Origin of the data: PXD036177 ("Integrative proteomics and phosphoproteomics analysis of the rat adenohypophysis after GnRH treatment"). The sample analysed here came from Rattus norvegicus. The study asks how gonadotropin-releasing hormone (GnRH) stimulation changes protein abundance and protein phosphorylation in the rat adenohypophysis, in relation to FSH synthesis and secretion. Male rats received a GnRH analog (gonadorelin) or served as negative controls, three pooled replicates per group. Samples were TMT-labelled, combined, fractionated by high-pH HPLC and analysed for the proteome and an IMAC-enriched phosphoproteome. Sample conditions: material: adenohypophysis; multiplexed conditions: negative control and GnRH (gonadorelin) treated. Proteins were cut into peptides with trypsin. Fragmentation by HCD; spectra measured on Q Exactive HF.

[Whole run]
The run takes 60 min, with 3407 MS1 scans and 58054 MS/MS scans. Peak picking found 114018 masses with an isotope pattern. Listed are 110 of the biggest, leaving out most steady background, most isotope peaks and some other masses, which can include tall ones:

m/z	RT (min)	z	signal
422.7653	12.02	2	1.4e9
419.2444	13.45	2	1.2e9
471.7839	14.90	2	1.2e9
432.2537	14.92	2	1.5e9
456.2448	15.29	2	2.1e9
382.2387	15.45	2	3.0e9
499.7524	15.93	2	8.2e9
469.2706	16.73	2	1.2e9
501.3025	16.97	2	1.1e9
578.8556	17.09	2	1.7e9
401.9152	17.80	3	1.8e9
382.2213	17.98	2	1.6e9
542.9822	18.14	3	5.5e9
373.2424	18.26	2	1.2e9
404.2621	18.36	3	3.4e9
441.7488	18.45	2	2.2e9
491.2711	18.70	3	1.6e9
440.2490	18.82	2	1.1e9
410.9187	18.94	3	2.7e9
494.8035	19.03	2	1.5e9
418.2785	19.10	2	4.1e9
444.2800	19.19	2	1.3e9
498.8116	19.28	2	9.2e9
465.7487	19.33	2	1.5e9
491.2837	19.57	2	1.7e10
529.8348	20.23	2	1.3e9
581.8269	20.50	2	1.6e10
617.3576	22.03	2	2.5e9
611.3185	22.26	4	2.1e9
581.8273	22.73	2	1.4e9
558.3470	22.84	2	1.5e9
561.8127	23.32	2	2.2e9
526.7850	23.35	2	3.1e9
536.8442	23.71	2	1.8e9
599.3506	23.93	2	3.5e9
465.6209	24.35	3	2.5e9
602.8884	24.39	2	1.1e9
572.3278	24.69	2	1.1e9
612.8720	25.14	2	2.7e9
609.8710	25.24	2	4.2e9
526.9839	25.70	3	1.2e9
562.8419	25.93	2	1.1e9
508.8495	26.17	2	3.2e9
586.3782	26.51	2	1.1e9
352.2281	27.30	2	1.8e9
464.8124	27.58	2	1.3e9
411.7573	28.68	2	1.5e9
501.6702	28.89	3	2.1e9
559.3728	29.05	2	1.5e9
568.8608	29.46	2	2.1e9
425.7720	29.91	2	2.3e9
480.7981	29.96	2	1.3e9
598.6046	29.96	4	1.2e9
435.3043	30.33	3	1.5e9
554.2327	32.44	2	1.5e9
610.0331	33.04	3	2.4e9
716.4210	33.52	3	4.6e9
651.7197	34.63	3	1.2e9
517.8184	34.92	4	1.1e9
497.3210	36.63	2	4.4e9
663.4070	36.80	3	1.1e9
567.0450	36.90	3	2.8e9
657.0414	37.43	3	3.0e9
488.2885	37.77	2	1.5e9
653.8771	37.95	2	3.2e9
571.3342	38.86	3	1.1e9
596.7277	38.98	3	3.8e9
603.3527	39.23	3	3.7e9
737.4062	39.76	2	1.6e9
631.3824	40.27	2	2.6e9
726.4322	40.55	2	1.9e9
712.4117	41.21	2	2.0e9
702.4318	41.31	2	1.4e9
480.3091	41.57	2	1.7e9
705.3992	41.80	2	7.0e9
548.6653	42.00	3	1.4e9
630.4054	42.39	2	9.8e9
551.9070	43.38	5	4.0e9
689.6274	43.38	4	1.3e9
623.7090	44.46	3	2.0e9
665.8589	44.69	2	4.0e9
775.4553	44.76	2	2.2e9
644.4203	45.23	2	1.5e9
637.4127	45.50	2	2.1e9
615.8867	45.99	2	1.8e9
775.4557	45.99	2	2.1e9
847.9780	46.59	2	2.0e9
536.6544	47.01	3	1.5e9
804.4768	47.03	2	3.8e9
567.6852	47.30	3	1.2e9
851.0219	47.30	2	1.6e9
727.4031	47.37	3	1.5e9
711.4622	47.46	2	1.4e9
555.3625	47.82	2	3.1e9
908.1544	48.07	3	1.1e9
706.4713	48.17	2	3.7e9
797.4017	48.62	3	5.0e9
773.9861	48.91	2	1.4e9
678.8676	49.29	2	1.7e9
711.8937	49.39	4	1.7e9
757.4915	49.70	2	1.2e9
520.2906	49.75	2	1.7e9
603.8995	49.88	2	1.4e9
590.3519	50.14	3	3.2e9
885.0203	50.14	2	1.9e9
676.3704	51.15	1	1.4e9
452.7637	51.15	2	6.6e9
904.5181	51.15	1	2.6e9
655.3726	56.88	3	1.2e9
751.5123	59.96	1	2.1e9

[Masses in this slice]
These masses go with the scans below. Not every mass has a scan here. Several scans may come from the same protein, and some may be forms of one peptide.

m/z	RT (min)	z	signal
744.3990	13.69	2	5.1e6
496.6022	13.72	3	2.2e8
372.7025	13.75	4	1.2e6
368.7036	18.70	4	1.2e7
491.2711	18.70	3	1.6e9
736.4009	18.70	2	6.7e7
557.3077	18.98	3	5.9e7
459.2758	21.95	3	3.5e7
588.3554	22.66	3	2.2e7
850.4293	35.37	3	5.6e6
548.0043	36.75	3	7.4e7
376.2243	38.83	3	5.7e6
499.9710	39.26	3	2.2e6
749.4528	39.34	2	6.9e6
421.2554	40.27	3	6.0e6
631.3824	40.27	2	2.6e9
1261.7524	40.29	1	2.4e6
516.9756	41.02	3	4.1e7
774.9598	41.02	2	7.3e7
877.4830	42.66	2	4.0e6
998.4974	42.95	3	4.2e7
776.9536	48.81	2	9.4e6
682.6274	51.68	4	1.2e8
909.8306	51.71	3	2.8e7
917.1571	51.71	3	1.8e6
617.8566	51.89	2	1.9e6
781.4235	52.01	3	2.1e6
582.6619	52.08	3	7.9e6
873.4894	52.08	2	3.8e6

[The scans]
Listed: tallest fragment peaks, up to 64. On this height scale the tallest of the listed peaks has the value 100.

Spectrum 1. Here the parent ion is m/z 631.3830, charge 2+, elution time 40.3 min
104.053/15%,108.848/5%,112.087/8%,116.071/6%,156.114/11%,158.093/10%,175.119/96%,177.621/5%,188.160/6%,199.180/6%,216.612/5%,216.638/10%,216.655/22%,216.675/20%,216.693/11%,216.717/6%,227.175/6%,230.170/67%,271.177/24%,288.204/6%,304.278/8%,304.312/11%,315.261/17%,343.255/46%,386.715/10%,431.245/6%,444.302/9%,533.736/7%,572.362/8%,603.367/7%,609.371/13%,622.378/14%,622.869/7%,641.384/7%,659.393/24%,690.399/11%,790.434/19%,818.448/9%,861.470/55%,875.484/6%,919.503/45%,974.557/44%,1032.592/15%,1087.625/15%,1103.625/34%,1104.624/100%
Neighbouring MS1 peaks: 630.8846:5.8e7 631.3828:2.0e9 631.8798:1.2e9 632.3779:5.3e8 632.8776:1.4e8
ID: [TMT6plex]-LTQSMAIIR [99%]
Protein: Glutathione S-transferase class-mu 26 kDa isozyme (P08515, Schistosoma japonicum)
Identified fragments:
175.119 → y1
230.170 → intact tag
861.470 → b6
343.255 → b1
919.503 → y8
974.557 → b7
271.177 → y2-NH3
659.393 → b4
790.434 → b5
315.261 → a1
104.053 → Imm-M
622.378 → p-H2O²⁺
690.399 → y6
158.093 → y1-NH3
818.448 → y7
444.302 → b2
112.087 → Imm-R-NH3
572.362 → b3
641.384 → b4-H2O
622.869 → p-NH3²⁺
603.367 → y5
288.204 → y2
199.180 → internal-II-CO
227.175 → internal-II

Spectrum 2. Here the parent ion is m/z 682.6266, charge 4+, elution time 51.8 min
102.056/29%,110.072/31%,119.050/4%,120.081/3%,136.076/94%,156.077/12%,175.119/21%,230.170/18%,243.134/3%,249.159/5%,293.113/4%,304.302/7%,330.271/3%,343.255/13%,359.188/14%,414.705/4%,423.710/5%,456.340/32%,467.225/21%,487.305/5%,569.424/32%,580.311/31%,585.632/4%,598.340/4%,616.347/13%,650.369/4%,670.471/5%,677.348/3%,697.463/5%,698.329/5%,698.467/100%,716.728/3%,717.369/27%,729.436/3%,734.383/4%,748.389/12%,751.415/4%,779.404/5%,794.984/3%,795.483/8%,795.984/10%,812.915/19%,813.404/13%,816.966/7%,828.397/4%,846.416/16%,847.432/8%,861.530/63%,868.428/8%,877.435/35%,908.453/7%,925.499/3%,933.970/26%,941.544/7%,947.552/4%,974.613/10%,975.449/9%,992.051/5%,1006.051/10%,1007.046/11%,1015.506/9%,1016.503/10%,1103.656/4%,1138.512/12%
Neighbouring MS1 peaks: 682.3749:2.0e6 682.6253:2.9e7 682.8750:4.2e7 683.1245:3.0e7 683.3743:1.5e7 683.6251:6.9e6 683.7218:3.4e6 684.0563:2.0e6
ID: [TMT6plex]-LLLEYLEEK[TMT6plex]YEEHLYER [99%]
Protein: Glutathione S-transferase class-mu 26 kDa isozyme (P08515, Schistosoma japonicum)
Identified fragments:
698.467 → b4
136.076 → Imm-Y
861.530 → b5
877.435 → y11²⁺
456.340 → b2
569.424 → b3
580.311 → y4
110.072 → Imm-H
102.056 → Imm-E
717.369 → y5
933.970 → y12²⁺
467.225 → y3
175.119 → y1
812.915 → y10²⁺
230.170 → intact tag
846.416 → y6
359.188 → y5²⁺
343.255 → b1
748.389 → y9²⁺
1138.512 → y8
974.613 → b6
795.984 → b9²⁺+i
1006.051 → b12²⁺
1015.506 → y13²⁺
975.449 → y7
868.428 → y11-H2O²⁺
795.483 → b9²⁺
941.544 → b11²⁺
670.471 → a4
423.710 → y6²⁺
487.305 → internal-EK[TMT6plex]
828.397 → y6-H2O
293.113 → internal-EY
650.369 → internal-EK[TMT6plex]Y
414.705 → y6-H2O²⁺
1103.656 → b7
729.436 → internal-LEEK[TMT6plex]
243.134 → internal-LE
677.348 → y13³⁺
716.728 → b13³⁺

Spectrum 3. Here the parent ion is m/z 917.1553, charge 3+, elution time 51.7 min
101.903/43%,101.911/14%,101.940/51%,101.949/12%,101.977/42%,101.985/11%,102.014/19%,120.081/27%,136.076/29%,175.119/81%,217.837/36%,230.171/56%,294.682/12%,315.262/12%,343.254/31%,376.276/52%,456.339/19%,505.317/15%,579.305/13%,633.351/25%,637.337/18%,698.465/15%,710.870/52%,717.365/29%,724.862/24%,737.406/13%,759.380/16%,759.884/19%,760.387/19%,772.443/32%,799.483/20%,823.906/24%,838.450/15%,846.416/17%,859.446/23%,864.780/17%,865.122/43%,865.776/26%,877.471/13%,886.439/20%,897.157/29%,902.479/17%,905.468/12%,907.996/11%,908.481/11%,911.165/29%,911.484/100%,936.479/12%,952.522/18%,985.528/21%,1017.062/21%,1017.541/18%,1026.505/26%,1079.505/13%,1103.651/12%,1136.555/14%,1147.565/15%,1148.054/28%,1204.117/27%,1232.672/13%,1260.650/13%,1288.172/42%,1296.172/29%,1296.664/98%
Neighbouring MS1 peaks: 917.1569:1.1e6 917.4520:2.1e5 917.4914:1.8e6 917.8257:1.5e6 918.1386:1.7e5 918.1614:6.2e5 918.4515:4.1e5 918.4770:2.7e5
Against scan 2, this peptide measures about 21.97 Da heavier. Recurring here: that scan's b1, b2, b4, b7, y1, y5 and y6. Shifted by that mass, divided by the ion's charge: that scan's b11²⁺ to 952.522, y9²⁺ to 759.380, y10²⁺ to 823.906, y13²⁺ to 1026.505.
ID: [TMT6plex]-LLLEYLEEK[TMT6plex]YEEHLYER plus a sodium ion in place of a proton (+21.982 Da), site not determined [90%]
Protein: Glutathione S-transferase class-mu 26 kDa isozyme (P08515, Schistosoma japonicum)
Identified fragments:
911.484 → p-NH3³⁺
175.119 → y1
230.171 → intact tag
1288.172 → b16²⁺
343.254 → b1
911.165 → p-H2O³⁺
136.076 → Imm-Y
717.365 → y5
1204.117 → y16²⁺
1026.505 → y13²⁺
823.906 → y10²⁺
1017.062 → b12²⁺
760.387 → y9²⁺+2i
759.884 → y9²⁺+i
456.339 → b2
952.522 → b11²⁺
846.416 → y6
759.380 → y9²⁺
698.465 → b4
1147.565 → y15²⁺
1103.651 → b7
315.262 → a1

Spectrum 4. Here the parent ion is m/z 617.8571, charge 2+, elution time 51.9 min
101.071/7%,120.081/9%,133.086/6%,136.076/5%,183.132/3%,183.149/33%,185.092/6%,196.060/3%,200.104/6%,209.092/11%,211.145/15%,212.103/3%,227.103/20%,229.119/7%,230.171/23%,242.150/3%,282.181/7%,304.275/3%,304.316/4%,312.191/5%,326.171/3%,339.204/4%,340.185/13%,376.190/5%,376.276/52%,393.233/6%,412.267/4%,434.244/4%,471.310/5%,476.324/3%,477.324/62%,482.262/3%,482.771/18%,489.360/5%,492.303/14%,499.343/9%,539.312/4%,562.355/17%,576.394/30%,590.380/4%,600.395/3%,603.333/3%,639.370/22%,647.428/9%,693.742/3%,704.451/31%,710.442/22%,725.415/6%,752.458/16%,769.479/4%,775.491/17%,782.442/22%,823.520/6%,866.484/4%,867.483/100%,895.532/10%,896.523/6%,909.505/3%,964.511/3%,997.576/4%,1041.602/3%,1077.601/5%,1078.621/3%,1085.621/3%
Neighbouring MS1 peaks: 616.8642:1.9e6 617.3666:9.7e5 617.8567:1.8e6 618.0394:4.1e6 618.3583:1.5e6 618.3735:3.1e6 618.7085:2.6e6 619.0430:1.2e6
ID: [Acetyl]-SPILGYWK[TMT6plex] [99%]
Protein: Glutathione S-transferase class-mu 26 kDa isozyme (P08515, Schistosoma japonicum)
Identified fragments:
376.276 → y1
230.171 → intact tag
782.442 → y4
227.103 → b2
562.355 → y2
340.185 → b3
209.092 → b2-H2O
895.532 → y5
725.415 → y3
136.076 → Imm-Y
312.191 → a3
Likely interfering peptide: [TMT6plex]-YVFLDPLAGAVTK[TMT6plex]/3 at m/z 618.04, with y2 477.324, b2 492.303, y3 576.394, b3 639.370, y4 647.428, y5 704.451, b4 752.458, y6 775.491, b5 867.483

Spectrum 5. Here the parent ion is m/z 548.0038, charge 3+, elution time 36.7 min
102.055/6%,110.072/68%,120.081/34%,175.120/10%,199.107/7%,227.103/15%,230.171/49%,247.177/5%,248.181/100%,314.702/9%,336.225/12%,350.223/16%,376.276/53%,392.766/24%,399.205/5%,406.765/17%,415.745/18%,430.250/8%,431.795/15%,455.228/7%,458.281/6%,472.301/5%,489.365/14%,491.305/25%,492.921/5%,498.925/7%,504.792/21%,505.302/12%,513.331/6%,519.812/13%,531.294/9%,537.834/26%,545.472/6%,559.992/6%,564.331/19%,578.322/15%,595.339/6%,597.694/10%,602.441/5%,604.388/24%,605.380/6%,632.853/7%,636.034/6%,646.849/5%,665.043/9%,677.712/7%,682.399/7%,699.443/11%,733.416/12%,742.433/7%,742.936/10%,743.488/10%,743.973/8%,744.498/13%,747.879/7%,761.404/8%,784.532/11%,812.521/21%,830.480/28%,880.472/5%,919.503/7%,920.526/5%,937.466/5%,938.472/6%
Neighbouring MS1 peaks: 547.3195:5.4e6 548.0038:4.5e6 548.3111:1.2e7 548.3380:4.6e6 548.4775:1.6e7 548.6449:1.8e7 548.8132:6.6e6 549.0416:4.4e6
ID: [TMT6plex]-RIEAIPQ[Deamidated]IDK[TMT6plex] [98%]
Protein: Glutathione S-transferase class-mu 26 kDa isozyme (P08515, Schistosoma japonicum)
Identified fragments:
376.276 → y1
230.171 → intact tag
830.480 → y5
491.305 → y2
604.388 → y3
812.521 → b5
415.745 → y5²⁺
406.765 → b5²⁺
350.223 → b4²⁺
519.812 → b7²⁺
784.532 → a5
699.443 → b4
314.702 → b3²⁺
102.055 → Imm-E

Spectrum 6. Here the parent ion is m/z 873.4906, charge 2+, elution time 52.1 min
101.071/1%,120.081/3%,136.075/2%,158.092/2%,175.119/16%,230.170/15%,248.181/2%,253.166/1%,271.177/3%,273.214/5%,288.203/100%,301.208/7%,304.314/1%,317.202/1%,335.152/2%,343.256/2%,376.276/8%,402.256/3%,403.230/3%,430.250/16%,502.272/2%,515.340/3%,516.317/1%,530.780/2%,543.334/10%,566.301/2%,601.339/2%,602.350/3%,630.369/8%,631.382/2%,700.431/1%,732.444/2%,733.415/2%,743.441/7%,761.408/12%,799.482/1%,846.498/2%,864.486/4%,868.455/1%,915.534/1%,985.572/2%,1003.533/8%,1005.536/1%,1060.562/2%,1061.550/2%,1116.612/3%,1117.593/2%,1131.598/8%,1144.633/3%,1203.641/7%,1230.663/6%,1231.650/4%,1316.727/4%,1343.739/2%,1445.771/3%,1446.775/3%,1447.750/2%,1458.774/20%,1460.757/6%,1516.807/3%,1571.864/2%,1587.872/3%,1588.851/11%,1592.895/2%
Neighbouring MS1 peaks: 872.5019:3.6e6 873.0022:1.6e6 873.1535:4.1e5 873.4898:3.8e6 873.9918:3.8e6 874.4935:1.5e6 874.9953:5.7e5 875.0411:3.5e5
ID: [TMT6plex]-AEISMLEGAVLDIR [99%]
Protein: Glutathione S-transferase class-mu 26 kDa isozyme (P08515, Schistosoma japonicum)
Identified fragments:
288.203 → y2
1458.774 → b12
430.250 → b2
175.119 → y1
230.170 → intact tag
761.408 → b5
543.334 → b3
1131.598 → b9
630.369 → b4
1003.533 → b7
743.441 → y7
301.208 → b1
1203.641 → y11
1230.663 → b10
273.214 → a1
864.486 → p-H2O²⁺
1316.727 → y12
271.177 → y2-NH3
1446.775 → y13+i
515.340 → a3
403.230 → y3
1445.771 → y13
402.256 → a2
1116.612 → y10
1060.562 → b8
1343.739 → b11
1571.864 → b13
985.572 → y9
733.415 → a5
158.092 → y1-NH3
516.317 → y4

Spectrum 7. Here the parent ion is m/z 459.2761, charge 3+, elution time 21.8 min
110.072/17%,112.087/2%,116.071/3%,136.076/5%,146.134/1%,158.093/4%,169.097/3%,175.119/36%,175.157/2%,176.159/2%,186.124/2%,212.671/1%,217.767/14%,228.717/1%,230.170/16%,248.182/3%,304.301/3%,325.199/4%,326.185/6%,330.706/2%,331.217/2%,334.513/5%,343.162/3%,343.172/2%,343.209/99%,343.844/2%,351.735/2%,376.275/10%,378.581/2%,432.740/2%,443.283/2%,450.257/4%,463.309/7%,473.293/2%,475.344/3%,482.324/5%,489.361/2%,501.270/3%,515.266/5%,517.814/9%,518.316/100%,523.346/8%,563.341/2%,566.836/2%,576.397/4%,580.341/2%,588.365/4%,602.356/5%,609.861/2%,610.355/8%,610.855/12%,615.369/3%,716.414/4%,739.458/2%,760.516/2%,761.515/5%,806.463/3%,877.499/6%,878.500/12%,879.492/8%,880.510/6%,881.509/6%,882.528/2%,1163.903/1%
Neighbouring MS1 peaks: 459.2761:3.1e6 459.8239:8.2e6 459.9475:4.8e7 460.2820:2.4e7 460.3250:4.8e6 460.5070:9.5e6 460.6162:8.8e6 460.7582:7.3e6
ID: unknown

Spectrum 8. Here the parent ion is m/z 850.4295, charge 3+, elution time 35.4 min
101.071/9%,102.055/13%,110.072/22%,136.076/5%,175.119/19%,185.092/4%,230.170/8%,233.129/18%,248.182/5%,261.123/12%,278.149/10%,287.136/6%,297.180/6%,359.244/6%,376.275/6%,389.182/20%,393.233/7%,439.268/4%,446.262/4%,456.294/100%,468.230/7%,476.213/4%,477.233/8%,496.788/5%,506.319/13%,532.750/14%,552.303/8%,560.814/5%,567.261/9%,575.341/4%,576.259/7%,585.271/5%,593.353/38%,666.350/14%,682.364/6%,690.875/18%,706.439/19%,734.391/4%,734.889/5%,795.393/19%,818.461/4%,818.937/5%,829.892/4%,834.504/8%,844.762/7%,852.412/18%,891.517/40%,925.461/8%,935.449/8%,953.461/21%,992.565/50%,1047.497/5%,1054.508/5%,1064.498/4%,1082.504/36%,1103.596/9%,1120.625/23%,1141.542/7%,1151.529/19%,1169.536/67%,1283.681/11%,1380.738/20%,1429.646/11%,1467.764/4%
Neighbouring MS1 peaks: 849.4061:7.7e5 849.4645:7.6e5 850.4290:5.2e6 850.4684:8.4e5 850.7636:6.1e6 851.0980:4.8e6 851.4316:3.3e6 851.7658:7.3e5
ID: [TMT6plex]-YLC[Carbamidomethyl]EGTESPYQTGQLHPAIR [99%]
Protein: protein-tyrosine-phosphatase (Ptprk, A0ABK0LF19)
Identified fragments:
456.294 → y4
1169.536 → b8
992.565 → y9
891.517 → y8
593.353 → y5
1082.504 → b7
1120.625 → y10
110.072 → Imm-H
953.461 → b6
1380.738 → y12
389.182 → internal-PYQ
795.393 → b4
706.439 → y6
175.119 → y1
1151.529 → b8-H2O
852.412 → b5
690.875 → y12²⁺
233.129 → internal-PY-CO
666.350 → b3
506.319 → b2
102.055 → Imm-E
261.123 → internal-PY
1429.646 → b10
1283.681 → y11
101.071 → Imm-Q
1103.596 → y10-NH3
552.303 → y10-NH3²⁺
935.449 → b6-H2O
925.461 → a6
230.170 → intact tag
393.233 → b1
1141.542 → a8
682.364 → y12-NH3²⁺
297.180 → y5²⁺
287.136 → internal-QTG
359.244 → y3
496.788 → y9²⁺
136.076 → Imm-Y
734.889 → y13²⁺+i
1047.497 → b16²⁺
1054.508 → a7
560.814 → y10²⁺
439.268 → y4-NH3
734.391 → y13²⁺
446.262 → y8²⁺
1064.498 → b7-H2O
476.213 → internal-SPYQ
1467.764 → y13
185.092 → internal-SP

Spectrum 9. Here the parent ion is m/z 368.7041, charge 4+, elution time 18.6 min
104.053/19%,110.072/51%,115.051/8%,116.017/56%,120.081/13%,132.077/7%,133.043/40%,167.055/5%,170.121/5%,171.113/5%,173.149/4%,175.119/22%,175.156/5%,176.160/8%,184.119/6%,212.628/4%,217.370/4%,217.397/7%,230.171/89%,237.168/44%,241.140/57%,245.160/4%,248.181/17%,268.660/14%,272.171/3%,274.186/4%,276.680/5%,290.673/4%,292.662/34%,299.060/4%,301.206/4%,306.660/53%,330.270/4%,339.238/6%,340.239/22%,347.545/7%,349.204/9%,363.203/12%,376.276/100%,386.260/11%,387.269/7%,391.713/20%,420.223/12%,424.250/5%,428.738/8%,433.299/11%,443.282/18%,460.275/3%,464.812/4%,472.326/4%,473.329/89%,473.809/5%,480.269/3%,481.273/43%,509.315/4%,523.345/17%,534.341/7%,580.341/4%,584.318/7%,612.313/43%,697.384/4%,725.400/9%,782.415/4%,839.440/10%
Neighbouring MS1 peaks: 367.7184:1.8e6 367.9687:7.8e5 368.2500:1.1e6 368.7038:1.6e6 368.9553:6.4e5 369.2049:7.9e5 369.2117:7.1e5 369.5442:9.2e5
ID: [TMT6plex]-HNMLGGC[Carbamidomethyl]PK[TMT6plex] [99%]
Protein: Glutathione S-transferase class-mu 26 kDa isozyme (P08515, Schistosoma japonicum)
Identified fragments:
376.276 → y1
230.171 → intact tag
473.329 → y2
241.140 → b2²⁺
306.660 → b3²⁺
110.072 → Imm-H
237.168 → y2²⁺
612.313 → b3
481.273 → b2
133.043 → Imm-C(cam)
391.713 → b5²⁺
104.053 → Imm-M
363.203 → b4²⁺
420.223 → b6²⁺
839.440 → b6
725.400 → b4
115.051 → internal-GG
584.318 → a3
184.119 → b1²⁺
339.238 → a1
171.113 → internal-LG
782.415 → b5

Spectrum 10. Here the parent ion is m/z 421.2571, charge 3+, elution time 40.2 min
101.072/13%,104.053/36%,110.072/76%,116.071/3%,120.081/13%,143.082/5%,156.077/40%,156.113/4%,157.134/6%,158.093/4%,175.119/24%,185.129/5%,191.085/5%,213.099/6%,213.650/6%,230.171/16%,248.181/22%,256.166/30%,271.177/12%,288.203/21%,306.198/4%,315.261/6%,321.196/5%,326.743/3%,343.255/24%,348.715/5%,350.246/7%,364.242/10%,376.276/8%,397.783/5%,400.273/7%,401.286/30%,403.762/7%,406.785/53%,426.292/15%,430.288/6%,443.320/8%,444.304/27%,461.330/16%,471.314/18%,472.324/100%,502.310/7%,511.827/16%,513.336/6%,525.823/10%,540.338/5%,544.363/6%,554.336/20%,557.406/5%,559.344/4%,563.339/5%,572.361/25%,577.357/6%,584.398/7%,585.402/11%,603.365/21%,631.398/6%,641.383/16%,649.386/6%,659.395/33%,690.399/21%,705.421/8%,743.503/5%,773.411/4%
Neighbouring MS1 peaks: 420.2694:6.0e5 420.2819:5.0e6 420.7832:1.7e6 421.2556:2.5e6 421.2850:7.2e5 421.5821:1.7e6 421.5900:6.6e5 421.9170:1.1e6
The same neutral mass as scan 1, at another charge and at about the same time. Shared peaks include scan 1's b1, b2, b3, b4, y1, y2, y5 and y6.
ID: [TMT6plex]-LTQSMAIIR [99%]
Protein: Glutathione S-transferase class-mu 26 kDa isozyme (P08515, Schistosoma japonicum)
Identified fragments:
472.324 → y4
104.053 → Imm-M
659.395 → b4
401.286 → y3
444.304 → b2
572.361 → b3
175.119 → y1
343.255 → b1
603.365 → y5
288.203 → y2
690.399 → y6
641.383 → b4-H2O
230.171 → intact tag
426.292 → b2-H2O
101.072 → Imm-Q
271.177 → y2-NH3
157.134 → internal-AI-CO
315.261 → a1
544.363 → a3
631.398 → a4
185.129 → internal-AI
158.093 → y1-NH3
773.411 → b5-NH3

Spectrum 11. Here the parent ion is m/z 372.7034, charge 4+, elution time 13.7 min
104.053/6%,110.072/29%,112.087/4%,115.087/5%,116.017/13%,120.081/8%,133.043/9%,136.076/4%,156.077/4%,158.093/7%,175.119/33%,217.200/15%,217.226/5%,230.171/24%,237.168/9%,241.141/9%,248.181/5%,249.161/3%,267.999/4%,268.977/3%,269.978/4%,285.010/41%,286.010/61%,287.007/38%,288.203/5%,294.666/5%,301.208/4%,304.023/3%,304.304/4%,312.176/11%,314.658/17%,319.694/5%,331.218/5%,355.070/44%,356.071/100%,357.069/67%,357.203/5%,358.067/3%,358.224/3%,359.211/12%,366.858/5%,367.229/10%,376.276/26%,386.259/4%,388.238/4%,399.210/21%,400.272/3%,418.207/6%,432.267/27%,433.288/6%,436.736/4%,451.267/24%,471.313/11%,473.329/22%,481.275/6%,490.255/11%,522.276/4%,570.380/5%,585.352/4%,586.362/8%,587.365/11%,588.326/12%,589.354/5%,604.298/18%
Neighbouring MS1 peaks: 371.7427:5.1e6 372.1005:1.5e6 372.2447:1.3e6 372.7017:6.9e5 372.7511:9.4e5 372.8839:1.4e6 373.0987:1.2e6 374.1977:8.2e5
Relative to scan 9, this peptide measures about 16.00 Da heavier. Recurring here: that scan's b2, b2²⁺, y1, y2 and y2²⁺. Moved by the same mass, divided by the ion's charge: scan 9's b3²⁺ to 314.658.
ID: [TMT6plex]-HNM[Oxidation]LGGC[Carbamidomethyl]PK[TMT6plex] [90%]
Protein: Glutathione S-transferase class-mu 26 kDa isozyme (P08515, Schistosoma japonicum)
Identified fragments:
110.072 → Imm-H
376.276 → y1
230.171 → intact tag
473.329 → y2
314.658 → b3²⁺
367.229 → b1
237.168 → y2²⁺
241.141 → b2²⁺
133.043 → Imm-C(cam)
481.275 → b2
104.053 → Imm-M

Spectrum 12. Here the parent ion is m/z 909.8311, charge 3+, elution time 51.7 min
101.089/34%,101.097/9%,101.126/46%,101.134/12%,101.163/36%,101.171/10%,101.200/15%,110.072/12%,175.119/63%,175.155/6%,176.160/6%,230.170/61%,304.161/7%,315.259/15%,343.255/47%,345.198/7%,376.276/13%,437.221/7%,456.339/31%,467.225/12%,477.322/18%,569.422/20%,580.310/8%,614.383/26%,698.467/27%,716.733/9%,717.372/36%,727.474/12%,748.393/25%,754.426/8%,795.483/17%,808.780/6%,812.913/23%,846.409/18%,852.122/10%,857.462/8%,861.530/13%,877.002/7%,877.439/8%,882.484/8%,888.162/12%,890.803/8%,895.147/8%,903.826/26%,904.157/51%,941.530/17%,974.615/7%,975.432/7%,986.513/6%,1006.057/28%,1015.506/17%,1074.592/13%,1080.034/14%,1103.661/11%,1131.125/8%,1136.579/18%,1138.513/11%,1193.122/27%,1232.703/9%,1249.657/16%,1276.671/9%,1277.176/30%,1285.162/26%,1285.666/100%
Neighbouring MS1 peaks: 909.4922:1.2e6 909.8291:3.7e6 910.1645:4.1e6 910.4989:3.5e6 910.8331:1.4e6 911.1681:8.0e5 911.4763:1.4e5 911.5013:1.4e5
The same neutral mass as scan 2, at another charge and at about the same time. Recurring here: that scan's y4, y5, y6, y8, y9²⁺, y10²⁺, y11²⁺ and y13²⁺.
ID: [TMT6plex]-LLLEYLEEK[TMT6plex]YEEHLYER [99%]
Protein: Glutathione S-transferase class-mu 26 kDa isozyme (P08515, Schistosoma japonicum)
Identified fragments:
175.119 → y1
230.170 → intact tag
904.157 → p-NH3³⁺
343.255 → b1
717.372 → y5
456.339 → b2
1277.176 → b16²⁺
1006.057 → b12²⁺
1193.122 → y16²⁺
698.467 → b4
903.826 → p-H2O³⁺
748.393 → y9²⁺
812.913 → y10²⁺
569.422 → b3
1136.579 → y15²⁺
846.409 → y6
941.530 → b11²⁺
795.483 → b9²⁺
1015.506 → y13²⁺
315.259 → a1
1080.034 → y14²⁺
861.530 → b5
1074.592 → b13²⁺
110.072 → Imm-H
467.225 → y3
1103.661 → b7
1138.513 → y8
1232.703 → b8
877.439 → y11²⁺
1131.125 → b14²⁺
580.310 → y4
974.615 → b6
877.002 → b10²⁺
304.161 → y2

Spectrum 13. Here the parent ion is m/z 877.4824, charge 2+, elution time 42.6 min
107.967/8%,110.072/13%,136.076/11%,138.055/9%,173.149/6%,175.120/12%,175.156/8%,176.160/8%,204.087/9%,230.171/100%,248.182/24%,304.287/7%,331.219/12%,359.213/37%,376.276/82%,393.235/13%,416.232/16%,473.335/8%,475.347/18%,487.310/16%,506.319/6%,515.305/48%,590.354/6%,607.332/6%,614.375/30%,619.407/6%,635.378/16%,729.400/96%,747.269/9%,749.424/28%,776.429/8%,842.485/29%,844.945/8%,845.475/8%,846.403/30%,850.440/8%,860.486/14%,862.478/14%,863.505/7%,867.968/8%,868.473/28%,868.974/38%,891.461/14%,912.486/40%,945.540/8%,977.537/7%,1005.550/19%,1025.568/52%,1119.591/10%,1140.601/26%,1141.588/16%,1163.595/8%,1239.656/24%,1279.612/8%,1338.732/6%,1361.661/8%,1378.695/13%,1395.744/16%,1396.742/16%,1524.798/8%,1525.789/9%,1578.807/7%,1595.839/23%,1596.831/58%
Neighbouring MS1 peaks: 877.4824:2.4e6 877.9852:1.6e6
ID: [TMT6plex]-EGVVDIYNC[Carbamidomethyl]VK[TMT6plex] [99%]
Protein: protein-tyrosine-phosphatase (Ptprk, A0ABK0LF19)
Identified fragments:
230.171 → intact tag
729.400 → b5
376.276 → y1
1025.568 → y6
515.305 → b3
912.486 → y5
868.974 → p-NH3²⁺
359.213 → b1
614.375 → b4
842.485 → b6
749.424 → y4
868.473 → p-H2O²⁺
1140.601 → y7
1239.656 → y8
1005.550 → b7
475.347 → y2
635.378 → y3
1396.742 → y10+i
1395.744 → y10
416.232 → b2
487.310 → a3
1378.695 → b10
331.219 → a1
136.076 → Imm-Y
1119.591 → b8
1361.661 → b10-NH3
1279.612 → b9
1338.732 → y9

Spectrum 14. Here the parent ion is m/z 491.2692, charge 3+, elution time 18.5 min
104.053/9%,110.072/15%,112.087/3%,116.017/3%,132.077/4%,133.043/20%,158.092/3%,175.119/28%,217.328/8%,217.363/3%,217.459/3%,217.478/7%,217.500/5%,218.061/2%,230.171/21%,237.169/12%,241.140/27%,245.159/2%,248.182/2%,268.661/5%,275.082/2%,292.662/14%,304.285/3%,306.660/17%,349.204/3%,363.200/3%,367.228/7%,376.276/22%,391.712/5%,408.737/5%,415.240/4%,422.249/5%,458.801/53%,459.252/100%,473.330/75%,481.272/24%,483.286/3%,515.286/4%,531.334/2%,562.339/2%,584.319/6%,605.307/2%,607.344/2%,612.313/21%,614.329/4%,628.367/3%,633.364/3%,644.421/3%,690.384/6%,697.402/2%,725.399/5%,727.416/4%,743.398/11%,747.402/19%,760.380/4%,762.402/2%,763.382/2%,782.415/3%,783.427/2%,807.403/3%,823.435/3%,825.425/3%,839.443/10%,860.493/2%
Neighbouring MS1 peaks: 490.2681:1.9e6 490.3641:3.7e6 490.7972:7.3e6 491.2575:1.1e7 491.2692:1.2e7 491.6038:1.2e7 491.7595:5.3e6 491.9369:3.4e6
Same neutral mass as scan 9, in a different charge state and at about the same time. Shared peaks include scan 9's b4, b4²⁺, b5, b5²⁺, b6, y1, y2 and y2²⁺.
ID: [TMT6plex]-HNMLGGC[Carbamidomethyl]PK[TMT6plex] [99%]
Protein: Glutathione S-transferase class-mu 26 kDa isozyme (P08515, Schistosoma japonicum)
Identified fragments:
473.330 → y2
241.140 → b2²⁺
481.272 → b2
376.276 → y1
612.313 → b3
230.171 → intact tag
133.043 → Imm-C(cam)
747.402 → y5
306.660 → b3²⁺
110.072 → Imm-H
237.169 → y2²⁺
839.443 → b6
104.053 → Imm-M
367.228 → b1
690.384 → y4
584.319 → a3
391.712 → b5²⁺
725.399 → b4
633.364 → y3
363.200 → b4²⁺
782.415 → b5
697.402 → a4
275.082 → internal-GGC[Carbamidomethyl]
218.061 → internal-GC[Carbamidomethyl]
860.493 → y6

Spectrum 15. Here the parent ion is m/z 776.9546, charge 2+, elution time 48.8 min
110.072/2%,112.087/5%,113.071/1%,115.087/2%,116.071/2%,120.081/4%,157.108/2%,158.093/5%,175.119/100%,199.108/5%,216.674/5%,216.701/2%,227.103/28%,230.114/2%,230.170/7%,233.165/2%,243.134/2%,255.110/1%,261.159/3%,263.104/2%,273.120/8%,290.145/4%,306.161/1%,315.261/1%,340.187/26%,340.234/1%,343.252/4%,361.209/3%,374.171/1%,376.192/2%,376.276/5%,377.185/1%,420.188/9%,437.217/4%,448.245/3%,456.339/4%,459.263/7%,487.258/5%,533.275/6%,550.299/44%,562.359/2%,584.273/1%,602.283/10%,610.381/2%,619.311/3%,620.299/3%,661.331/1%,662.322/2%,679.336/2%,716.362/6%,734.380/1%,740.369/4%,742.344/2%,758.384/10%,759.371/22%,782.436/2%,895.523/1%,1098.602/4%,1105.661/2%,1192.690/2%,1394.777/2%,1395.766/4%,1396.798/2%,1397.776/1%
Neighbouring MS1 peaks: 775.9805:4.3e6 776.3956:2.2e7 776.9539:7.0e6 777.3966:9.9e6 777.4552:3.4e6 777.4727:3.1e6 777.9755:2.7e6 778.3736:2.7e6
Relative to scan 4, this peptide measures about 318.20 Da heavier. Recurring here: that scan's y1, y2, y4 and y5.
ID: [TMT6plex]-MSPILGYWK[TMT6plex] [90%]
Protein: Glutathione S-transferase class-mu 26 kDa isozyme (P08515, Schistosoma japonicum)
Identified fragments:
230.170 → intact tag
376.276 → y1
448.245 → b2
361.209 → b1
782.436 → y4
1105.661 → y7
562.359 → y2
1192.690 → y8
895.523 → y5

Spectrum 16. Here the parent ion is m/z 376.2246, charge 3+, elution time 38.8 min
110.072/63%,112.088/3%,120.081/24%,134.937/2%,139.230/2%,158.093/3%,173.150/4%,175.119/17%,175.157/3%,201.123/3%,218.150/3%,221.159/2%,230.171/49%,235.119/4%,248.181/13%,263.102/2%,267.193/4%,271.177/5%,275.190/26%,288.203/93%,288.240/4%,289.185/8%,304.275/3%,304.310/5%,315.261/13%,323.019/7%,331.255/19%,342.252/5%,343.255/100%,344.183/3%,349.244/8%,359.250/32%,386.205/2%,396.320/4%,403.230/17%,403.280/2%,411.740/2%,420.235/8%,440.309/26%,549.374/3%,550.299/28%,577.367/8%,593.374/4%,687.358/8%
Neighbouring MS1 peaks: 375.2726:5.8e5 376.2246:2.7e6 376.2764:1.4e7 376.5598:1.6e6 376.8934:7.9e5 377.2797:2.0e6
ID: [TMT6plex]-LPHFDLR [99%]
Protein: Protein tweety homolog (Ttyh3, A0A0G2K0W3)
Identified fragments:
343.255 → b1
288.203 → y2
110.072 → Imm-H
230.171 → intact tag
550.299 → y4
440.309 → b2
120.081 → Imm-F
403.230 → y3
175.119 → y1
315.261 → a1
289.185 → b3²⁺
420.235 → b5²⁺
687.358 → y5
577.367 → b3
271.177 → y2-NH3
235.119 → internal-PH
112.088 → Imm-R-NH3
158.093 → y1-NH3
549.374 → a3
344.183 → y5²⁺
386.205 → y3-NH3
263.102 → internal-FD

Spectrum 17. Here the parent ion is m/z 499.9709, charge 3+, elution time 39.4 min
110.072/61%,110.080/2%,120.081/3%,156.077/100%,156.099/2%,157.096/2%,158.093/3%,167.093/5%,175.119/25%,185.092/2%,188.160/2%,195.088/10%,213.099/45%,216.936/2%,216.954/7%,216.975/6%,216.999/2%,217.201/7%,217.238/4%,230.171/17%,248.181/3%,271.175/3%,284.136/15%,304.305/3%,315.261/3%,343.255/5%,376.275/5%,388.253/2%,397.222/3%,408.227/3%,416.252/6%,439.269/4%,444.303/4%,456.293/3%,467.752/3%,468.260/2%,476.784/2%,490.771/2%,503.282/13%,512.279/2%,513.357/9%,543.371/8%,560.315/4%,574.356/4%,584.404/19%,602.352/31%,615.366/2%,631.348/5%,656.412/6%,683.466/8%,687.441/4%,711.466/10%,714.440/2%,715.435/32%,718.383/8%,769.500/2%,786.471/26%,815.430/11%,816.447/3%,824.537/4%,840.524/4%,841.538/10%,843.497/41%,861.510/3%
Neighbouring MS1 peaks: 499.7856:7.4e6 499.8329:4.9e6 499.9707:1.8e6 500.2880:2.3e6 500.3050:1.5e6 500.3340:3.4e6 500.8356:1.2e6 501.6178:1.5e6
ID: [TMT6plex]-VLAAVPSAGSLQR [90%]
Protein: Scribble planar cell polarity protein (Scrib, A0ABK0LKA1)
Identified fragments:
175.119 → y1
584.404 → b4
230.171 → intact tag
815.430 → y8
513.357 → b3
718.383 → y7
683.466 → b5
631.348 → y6
560.315 → y5
408.227 → y8²⁺
158.093 → y1-NH3

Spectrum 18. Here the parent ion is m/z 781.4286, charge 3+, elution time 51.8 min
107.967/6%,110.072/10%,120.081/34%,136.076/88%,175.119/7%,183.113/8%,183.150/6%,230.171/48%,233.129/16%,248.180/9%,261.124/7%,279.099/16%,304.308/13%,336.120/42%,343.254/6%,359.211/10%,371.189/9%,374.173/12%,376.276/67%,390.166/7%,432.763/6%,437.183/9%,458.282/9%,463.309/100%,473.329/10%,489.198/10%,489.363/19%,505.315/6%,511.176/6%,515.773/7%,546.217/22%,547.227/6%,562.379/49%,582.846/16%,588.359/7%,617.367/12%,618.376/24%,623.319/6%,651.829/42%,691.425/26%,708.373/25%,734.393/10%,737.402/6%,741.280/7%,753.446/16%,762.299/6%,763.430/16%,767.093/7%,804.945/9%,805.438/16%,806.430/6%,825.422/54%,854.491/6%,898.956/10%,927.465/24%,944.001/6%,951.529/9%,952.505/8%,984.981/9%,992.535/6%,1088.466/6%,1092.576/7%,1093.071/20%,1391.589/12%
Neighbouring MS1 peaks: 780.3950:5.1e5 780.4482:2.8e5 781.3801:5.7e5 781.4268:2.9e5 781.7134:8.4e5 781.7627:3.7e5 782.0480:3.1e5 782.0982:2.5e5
ID: [TMT6plex]-EVFEAFPETPINIDIK[TMT6plex] + a sodium ion in place of a proton (+21.982 Da) (site open) [90%]
Protein: Lysophospholipase D GDPD1 (Gdpd1, Q0VGK4)
Identified fragments:
376.276 → y1
230.171 → intact tag
120.081 → Imm-F
489.363 → y2
582.846 → y8²⁺
805.438 → b5
734.393 → b4
359.211 → b1
804.945 → y12²⁺
458.282 → b2
952.505 → b6
992.535 → y15²⁺

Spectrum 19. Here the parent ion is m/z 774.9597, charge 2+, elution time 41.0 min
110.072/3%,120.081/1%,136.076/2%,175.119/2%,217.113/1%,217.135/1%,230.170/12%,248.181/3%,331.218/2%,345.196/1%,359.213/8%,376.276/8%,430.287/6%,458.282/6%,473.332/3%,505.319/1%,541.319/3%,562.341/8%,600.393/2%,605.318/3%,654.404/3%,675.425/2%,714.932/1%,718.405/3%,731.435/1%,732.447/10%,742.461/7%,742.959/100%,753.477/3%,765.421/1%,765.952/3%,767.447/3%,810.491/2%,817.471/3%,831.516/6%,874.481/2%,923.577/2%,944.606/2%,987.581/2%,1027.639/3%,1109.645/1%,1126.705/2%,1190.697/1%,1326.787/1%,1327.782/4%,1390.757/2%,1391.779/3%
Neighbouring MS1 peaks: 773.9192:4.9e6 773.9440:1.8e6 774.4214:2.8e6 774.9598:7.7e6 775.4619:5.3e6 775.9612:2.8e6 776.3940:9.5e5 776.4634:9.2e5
ID: [TMT6plex]-EVM[Oxidation]IVGIGEK[TMT6plex] [99%]
Protein: ATP synthase F(1) complex subunit gamma, mitochondrial (Atp5f1c, P35435)
Identified fragments:
742.959 → p-CH4SO²⁺
230.170 → intact tag
732.447 → y5
359.213 → b1
376.276 → y1
562.341 → y3
458.282 → b2
430.287 → a2
831.516 → y6
753.477 → b5-CH4SO
1027.639 → y8-CH4SO
817.471 → b5
654.404 → b4-CH4SO
605.318 → b3
718.405 → b4
541.319 → b3-CH4SO
765.952 → p-H2O²⁺
331.218 → a1
944.606 → y7
1126.705 → y9-CH4SO
675.425 → y4
810.491 → b6-CH4SO
923.577 → b7-CH4SO
987.581 → b7
505.319 → y2
1190.697 → y9
1109.645 → b9-CH4SO

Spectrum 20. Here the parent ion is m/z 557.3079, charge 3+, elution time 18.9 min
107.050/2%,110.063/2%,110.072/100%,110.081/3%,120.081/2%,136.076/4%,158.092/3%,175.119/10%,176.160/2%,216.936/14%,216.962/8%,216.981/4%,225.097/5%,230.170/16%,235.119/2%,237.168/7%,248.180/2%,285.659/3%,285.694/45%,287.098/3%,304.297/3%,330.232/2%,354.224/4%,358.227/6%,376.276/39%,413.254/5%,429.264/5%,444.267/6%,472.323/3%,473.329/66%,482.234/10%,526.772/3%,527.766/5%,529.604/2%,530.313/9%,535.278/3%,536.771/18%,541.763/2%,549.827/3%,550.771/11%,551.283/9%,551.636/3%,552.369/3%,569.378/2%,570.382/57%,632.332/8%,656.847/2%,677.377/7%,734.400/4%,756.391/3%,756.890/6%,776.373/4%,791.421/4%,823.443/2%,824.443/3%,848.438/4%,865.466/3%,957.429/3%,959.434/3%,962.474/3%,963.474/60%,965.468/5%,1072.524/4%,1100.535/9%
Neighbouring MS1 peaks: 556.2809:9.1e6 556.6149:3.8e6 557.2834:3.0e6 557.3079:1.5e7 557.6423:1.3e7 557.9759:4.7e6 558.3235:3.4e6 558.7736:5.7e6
ID: [TMT6plex]-QATFGGGDHPPK[TMT6plex] [99%]
Protein: Glutathione S-transferase class-mu 26 kDa isozyme (P08515, Schistosoma japonicum)
Identified fragments:
110.072 → Imm-H
473.329 → y2
963.474 → b8
570.382 → y3
285.694 → y3²⁺
376.276 → y1
230.170 → intact tag
550.771 → b9²⁺
1100.535 → b9
530.313 → b3
237.168 → y2²⁺
677.377 → b4
358.227 → b1
429.264 → b2
848.438 → b7
354.224 → y4²⁺
791.421 → b6
734.400 → b5
551.636 → p-NH3³⁺
287.098 → internal-GGGD
552.369 → y3-H2O
541.763 → b9-H2O²⁺
235.119 → internal-HP
120.081 → Imm-F
330.232 → a1
656.847 → y11²⁺

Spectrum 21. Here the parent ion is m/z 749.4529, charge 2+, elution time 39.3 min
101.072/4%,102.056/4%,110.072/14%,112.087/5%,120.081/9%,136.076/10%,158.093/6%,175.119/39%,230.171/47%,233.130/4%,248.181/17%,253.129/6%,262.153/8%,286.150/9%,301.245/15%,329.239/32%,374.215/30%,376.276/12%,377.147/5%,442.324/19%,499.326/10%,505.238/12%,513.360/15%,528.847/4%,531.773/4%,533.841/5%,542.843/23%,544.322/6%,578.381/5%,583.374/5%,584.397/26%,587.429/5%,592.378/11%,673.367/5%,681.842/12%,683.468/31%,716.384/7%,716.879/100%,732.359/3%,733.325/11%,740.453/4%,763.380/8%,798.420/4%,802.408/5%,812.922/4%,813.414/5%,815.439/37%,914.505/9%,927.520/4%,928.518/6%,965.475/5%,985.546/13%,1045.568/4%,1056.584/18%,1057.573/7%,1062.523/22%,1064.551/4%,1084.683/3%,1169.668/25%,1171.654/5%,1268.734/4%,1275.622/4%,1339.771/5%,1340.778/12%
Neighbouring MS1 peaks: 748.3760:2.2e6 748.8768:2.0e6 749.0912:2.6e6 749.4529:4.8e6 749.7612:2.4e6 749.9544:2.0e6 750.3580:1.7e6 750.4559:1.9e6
The same neutral mass as scan 17, in a different charge state and at about the same time. The peaks in common include that scan's b3, b4, b5, y1 and y8.
ID: [TMT6plex]-VLAAVPSAGSLQR [99%]
Protein: Scribble planar cell polarity protein (Scrib, A0ABK0LKA1)
Identified fragments:
230.171 → intact tag
175.119 → y1
815.439 → y8
329.239 → b1
683.468 → b5
584.397 → b4
1169.668 → y12
442.324 → b2
1056.584 → y11
513.360 → b3
301.245 → a1
985.546 → y10
914.505 → y9
286.150 → y2-NH3
158.093 → y1-NH3
112.087 → Imm-R-NH3
740.453 → p-H2O²⁺
798.420 → y8-NH3
101.072 → Imm-Q

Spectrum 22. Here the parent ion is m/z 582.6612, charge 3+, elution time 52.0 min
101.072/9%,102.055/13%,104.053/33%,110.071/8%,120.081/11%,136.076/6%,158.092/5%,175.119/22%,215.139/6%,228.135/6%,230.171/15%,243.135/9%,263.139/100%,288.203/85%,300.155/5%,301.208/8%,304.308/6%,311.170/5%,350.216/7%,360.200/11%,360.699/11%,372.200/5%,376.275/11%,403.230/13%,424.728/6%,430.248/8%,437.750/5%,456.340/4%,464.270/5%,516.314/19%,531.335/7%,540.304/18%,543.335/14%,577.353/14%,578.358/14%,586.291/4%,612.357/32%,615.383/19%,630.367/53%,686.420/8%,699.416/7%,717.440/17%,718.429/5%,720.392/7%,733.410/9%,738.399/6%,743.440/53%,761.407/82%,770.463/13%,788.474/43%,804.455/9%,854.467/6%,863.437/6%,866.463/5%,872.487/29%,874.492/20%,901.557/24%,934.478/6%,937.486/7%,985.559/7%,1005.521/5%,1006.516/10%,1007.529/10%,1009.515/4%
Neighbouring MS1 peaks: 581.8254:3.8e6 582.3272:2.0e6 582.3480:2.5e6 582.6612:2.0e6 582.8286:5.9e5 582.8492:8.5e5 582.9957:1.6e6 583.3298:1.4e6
Same neutral mass as scan 6, in a different charge state and at about the same time. The peaks in common include scan 6's b3, b4, b5, y1, y2, y3, y4 and y7.
ID: [TMT6plex]-AEISMLEGAVLDIR [99%]
Protein: Glutathione S-transferase class-mu 26 kDa isozyme (P08515, Schistosoma japonicum)
Identified fragments:
288.203 → y2
761.407 → b5
630.367 → b4
743.440 → y7
104.053 → Imm-M
612.357 → b4-H2O
872.487 → y8
175.119 → y1
874.492 → b6
615.383 → y5
516.314 → y4
230.171 → intact tag
543.335 → b3
102.055 → Imm-E
403.230 → y3
243.135 → internal-EI
733.410 → a5
301.208 → b1
686.420 → y6
430.248 → b2
854.467 → y8-H2O
228.135 → internal-GAV
215.139 → internal-EI-CO
300.155 → internal-LEG
158.092 → y1-NH3

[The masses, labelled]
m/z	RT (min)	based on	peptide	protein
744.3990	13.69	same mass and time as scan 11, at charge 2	[TMT6plex]-HNM[Oxidation]LGGC[Carbamidomethyl]PK[TMT6plex]	Glutathione S-transferase class-mu 26 kDa isozyme (P08515)
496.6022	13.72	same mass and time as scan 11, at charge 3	[TMT6plex]-HNM[Oxidation]LGGC[Carbamidomethyl]PK[TMT6plex]	Glutathione S-transferase class-mu 26 kDa isozyme (P08515)
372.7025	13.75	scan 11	[TMT6plex]-HNM[Oxidation]LGGC[Carbamidomethyl]PK[TMT6plex]	Glutathione S-transferase class-mu 26 kDa isozyme (P08515)
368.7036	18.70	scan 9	[TMT6plex]-HNMLGGC[Carbamidomethyl]PK[TMT6plex]	Glutathione S-transferase class-mu 26 kDa isozyme (P08515)
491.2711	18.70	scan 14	[TMT6plex]-HNMLGGC[Carbamidomethyl]PK[TMT6plex]	Glutathione S-transferase class-mu 26 kDa isozyme (P08515)
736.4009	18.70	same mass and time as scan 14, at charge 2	[TMT6plex]-HNMLGGC[Carbamidomethyl]PK[TMT6plex]	Glutathione S-transferase class-mu 26 kDa isozyme (P08515)
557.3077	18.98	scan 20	[TMT6plex]-QATFGGGDHPPK[TMT6plex]	Glutathione S-transferase class-mu 26 kDa isozyme (P08515)
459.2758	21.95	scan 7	not assigned	-
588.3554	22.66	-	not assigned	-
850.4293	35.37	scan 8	[TMT6plex]-YLC[Carbamidomethyl]EGTESPYQTGQLHPAIR	Ptprk
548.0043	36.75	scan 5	[TMT6plex]-RIEAIPQ[Deamidated]IDK[TMT6plex]	Glutathione S-transferase class-mu 26 kDa isozyme (P08515)
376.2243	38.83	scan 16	[TMT6plex]-LPHFDLR	Ttyh3
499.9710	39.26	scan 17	[TMT6plex]-VLAAVPSAGSLQR	Scrib
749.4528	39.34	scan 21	[TMT6plex]-VLAAVPSAGSLQR	Scrib
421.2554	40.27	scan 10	[TMT6plex]-LTQSMAIIR	Glutathione S-transferase class-mu 26 kDa isozyme (P08515)
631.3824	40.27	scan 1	[TMT6plex]-LTQSMAIIR	Glutathione S-transferase class-mu 26 kDa isozyme (P08515)
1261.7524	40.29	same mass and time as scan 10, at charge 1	[TMT6plex]-LTQSMAIIR	Glutathione S-transferase class-mu 26 kDa isozyme (P08515)
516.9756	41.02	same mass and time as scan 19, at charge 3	[TMT6plex]-EVM[Oxidation]IVGIGEK[TMT6plex]	Atp5f1c
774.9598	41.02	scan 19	[TMT6plex]-EVM[Oxidation]IVGIGEK[TMT6plex]	Atp5f1c
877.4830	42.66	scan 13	[TMT6plex]-EGVVDIYNC[Carbamidomethyl]VK[TMT6plex]	Ptprk
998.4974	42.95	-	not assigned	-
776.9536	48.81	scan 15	[TMT6plex]-MSPILGYWK[TMT6plex]	Glutathione S-transferase class-mu 26 kDa isozyme (P08515)
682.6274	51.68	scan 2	[TMT6plex]-LLLEYLEEK[TMT6plex]YEEHLYER	Glutathione S-transferase class-mu 26 kDa isozyme (P08515)
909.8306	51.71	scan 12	[TMT6plex]-LLLEYLEEK[TMT6plex]YEEHLYER	Glutathione S-transferase class-mu 26 kDa isozyme (P08515)
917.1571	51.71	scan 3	[TMT6plex]-LLLEYLEEK[TMT6plex]YEEHLYER + a sodium ion in place of a proton (+21.982 Da) (site open)	Glutathione S-transferase class-mu 26 kDa isozyme (P08515)
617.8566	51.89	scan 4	[Acetyl]-SPILGYWK[TMT6plex]	Glutathione S-transferase class-mu 26 kDa isozyme (P08515)
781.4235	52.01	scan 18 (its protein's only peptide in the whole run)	[TMT6plex]-EVFEAFPETPINIDIK[TMT6plex] plus a sodium ion in place of a proton (+21.982 Da), site not determined	Gdpd1 (rests on one peptide)
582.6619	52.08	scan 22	[TMT6plex]-AEISMLEGAVLDIR	Glutathione S-transferase class-mu 26 kDa isozyme (P08515)
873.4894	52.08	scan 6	[TMT6plex]-AEISMLEGAVLDIR	Glutathione S-transferase class-mu 26 kDa isozyme (P08515)

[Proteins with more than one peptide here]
- Scans 1, 2, 3, 4, 5, 6, 9, 10, 11, 12, 14, 15, 20 and 22: 8 peptides of Glutathione S-transferase class-mu 26 kDa isozyme (P08515, Schistosoma japonicum). These scans cover residues 1-9, 19-35, 65-73, 79-87, 90-103, 182-191 and 207-218 of its 218 residues.
- Scans 8 and 13: 2 peptides of protein-tyrosine-phosphatase (Ptprk, A0ABK0LF19). These scans cover residues 889-908 and 1151-1161 of its 1485 residues.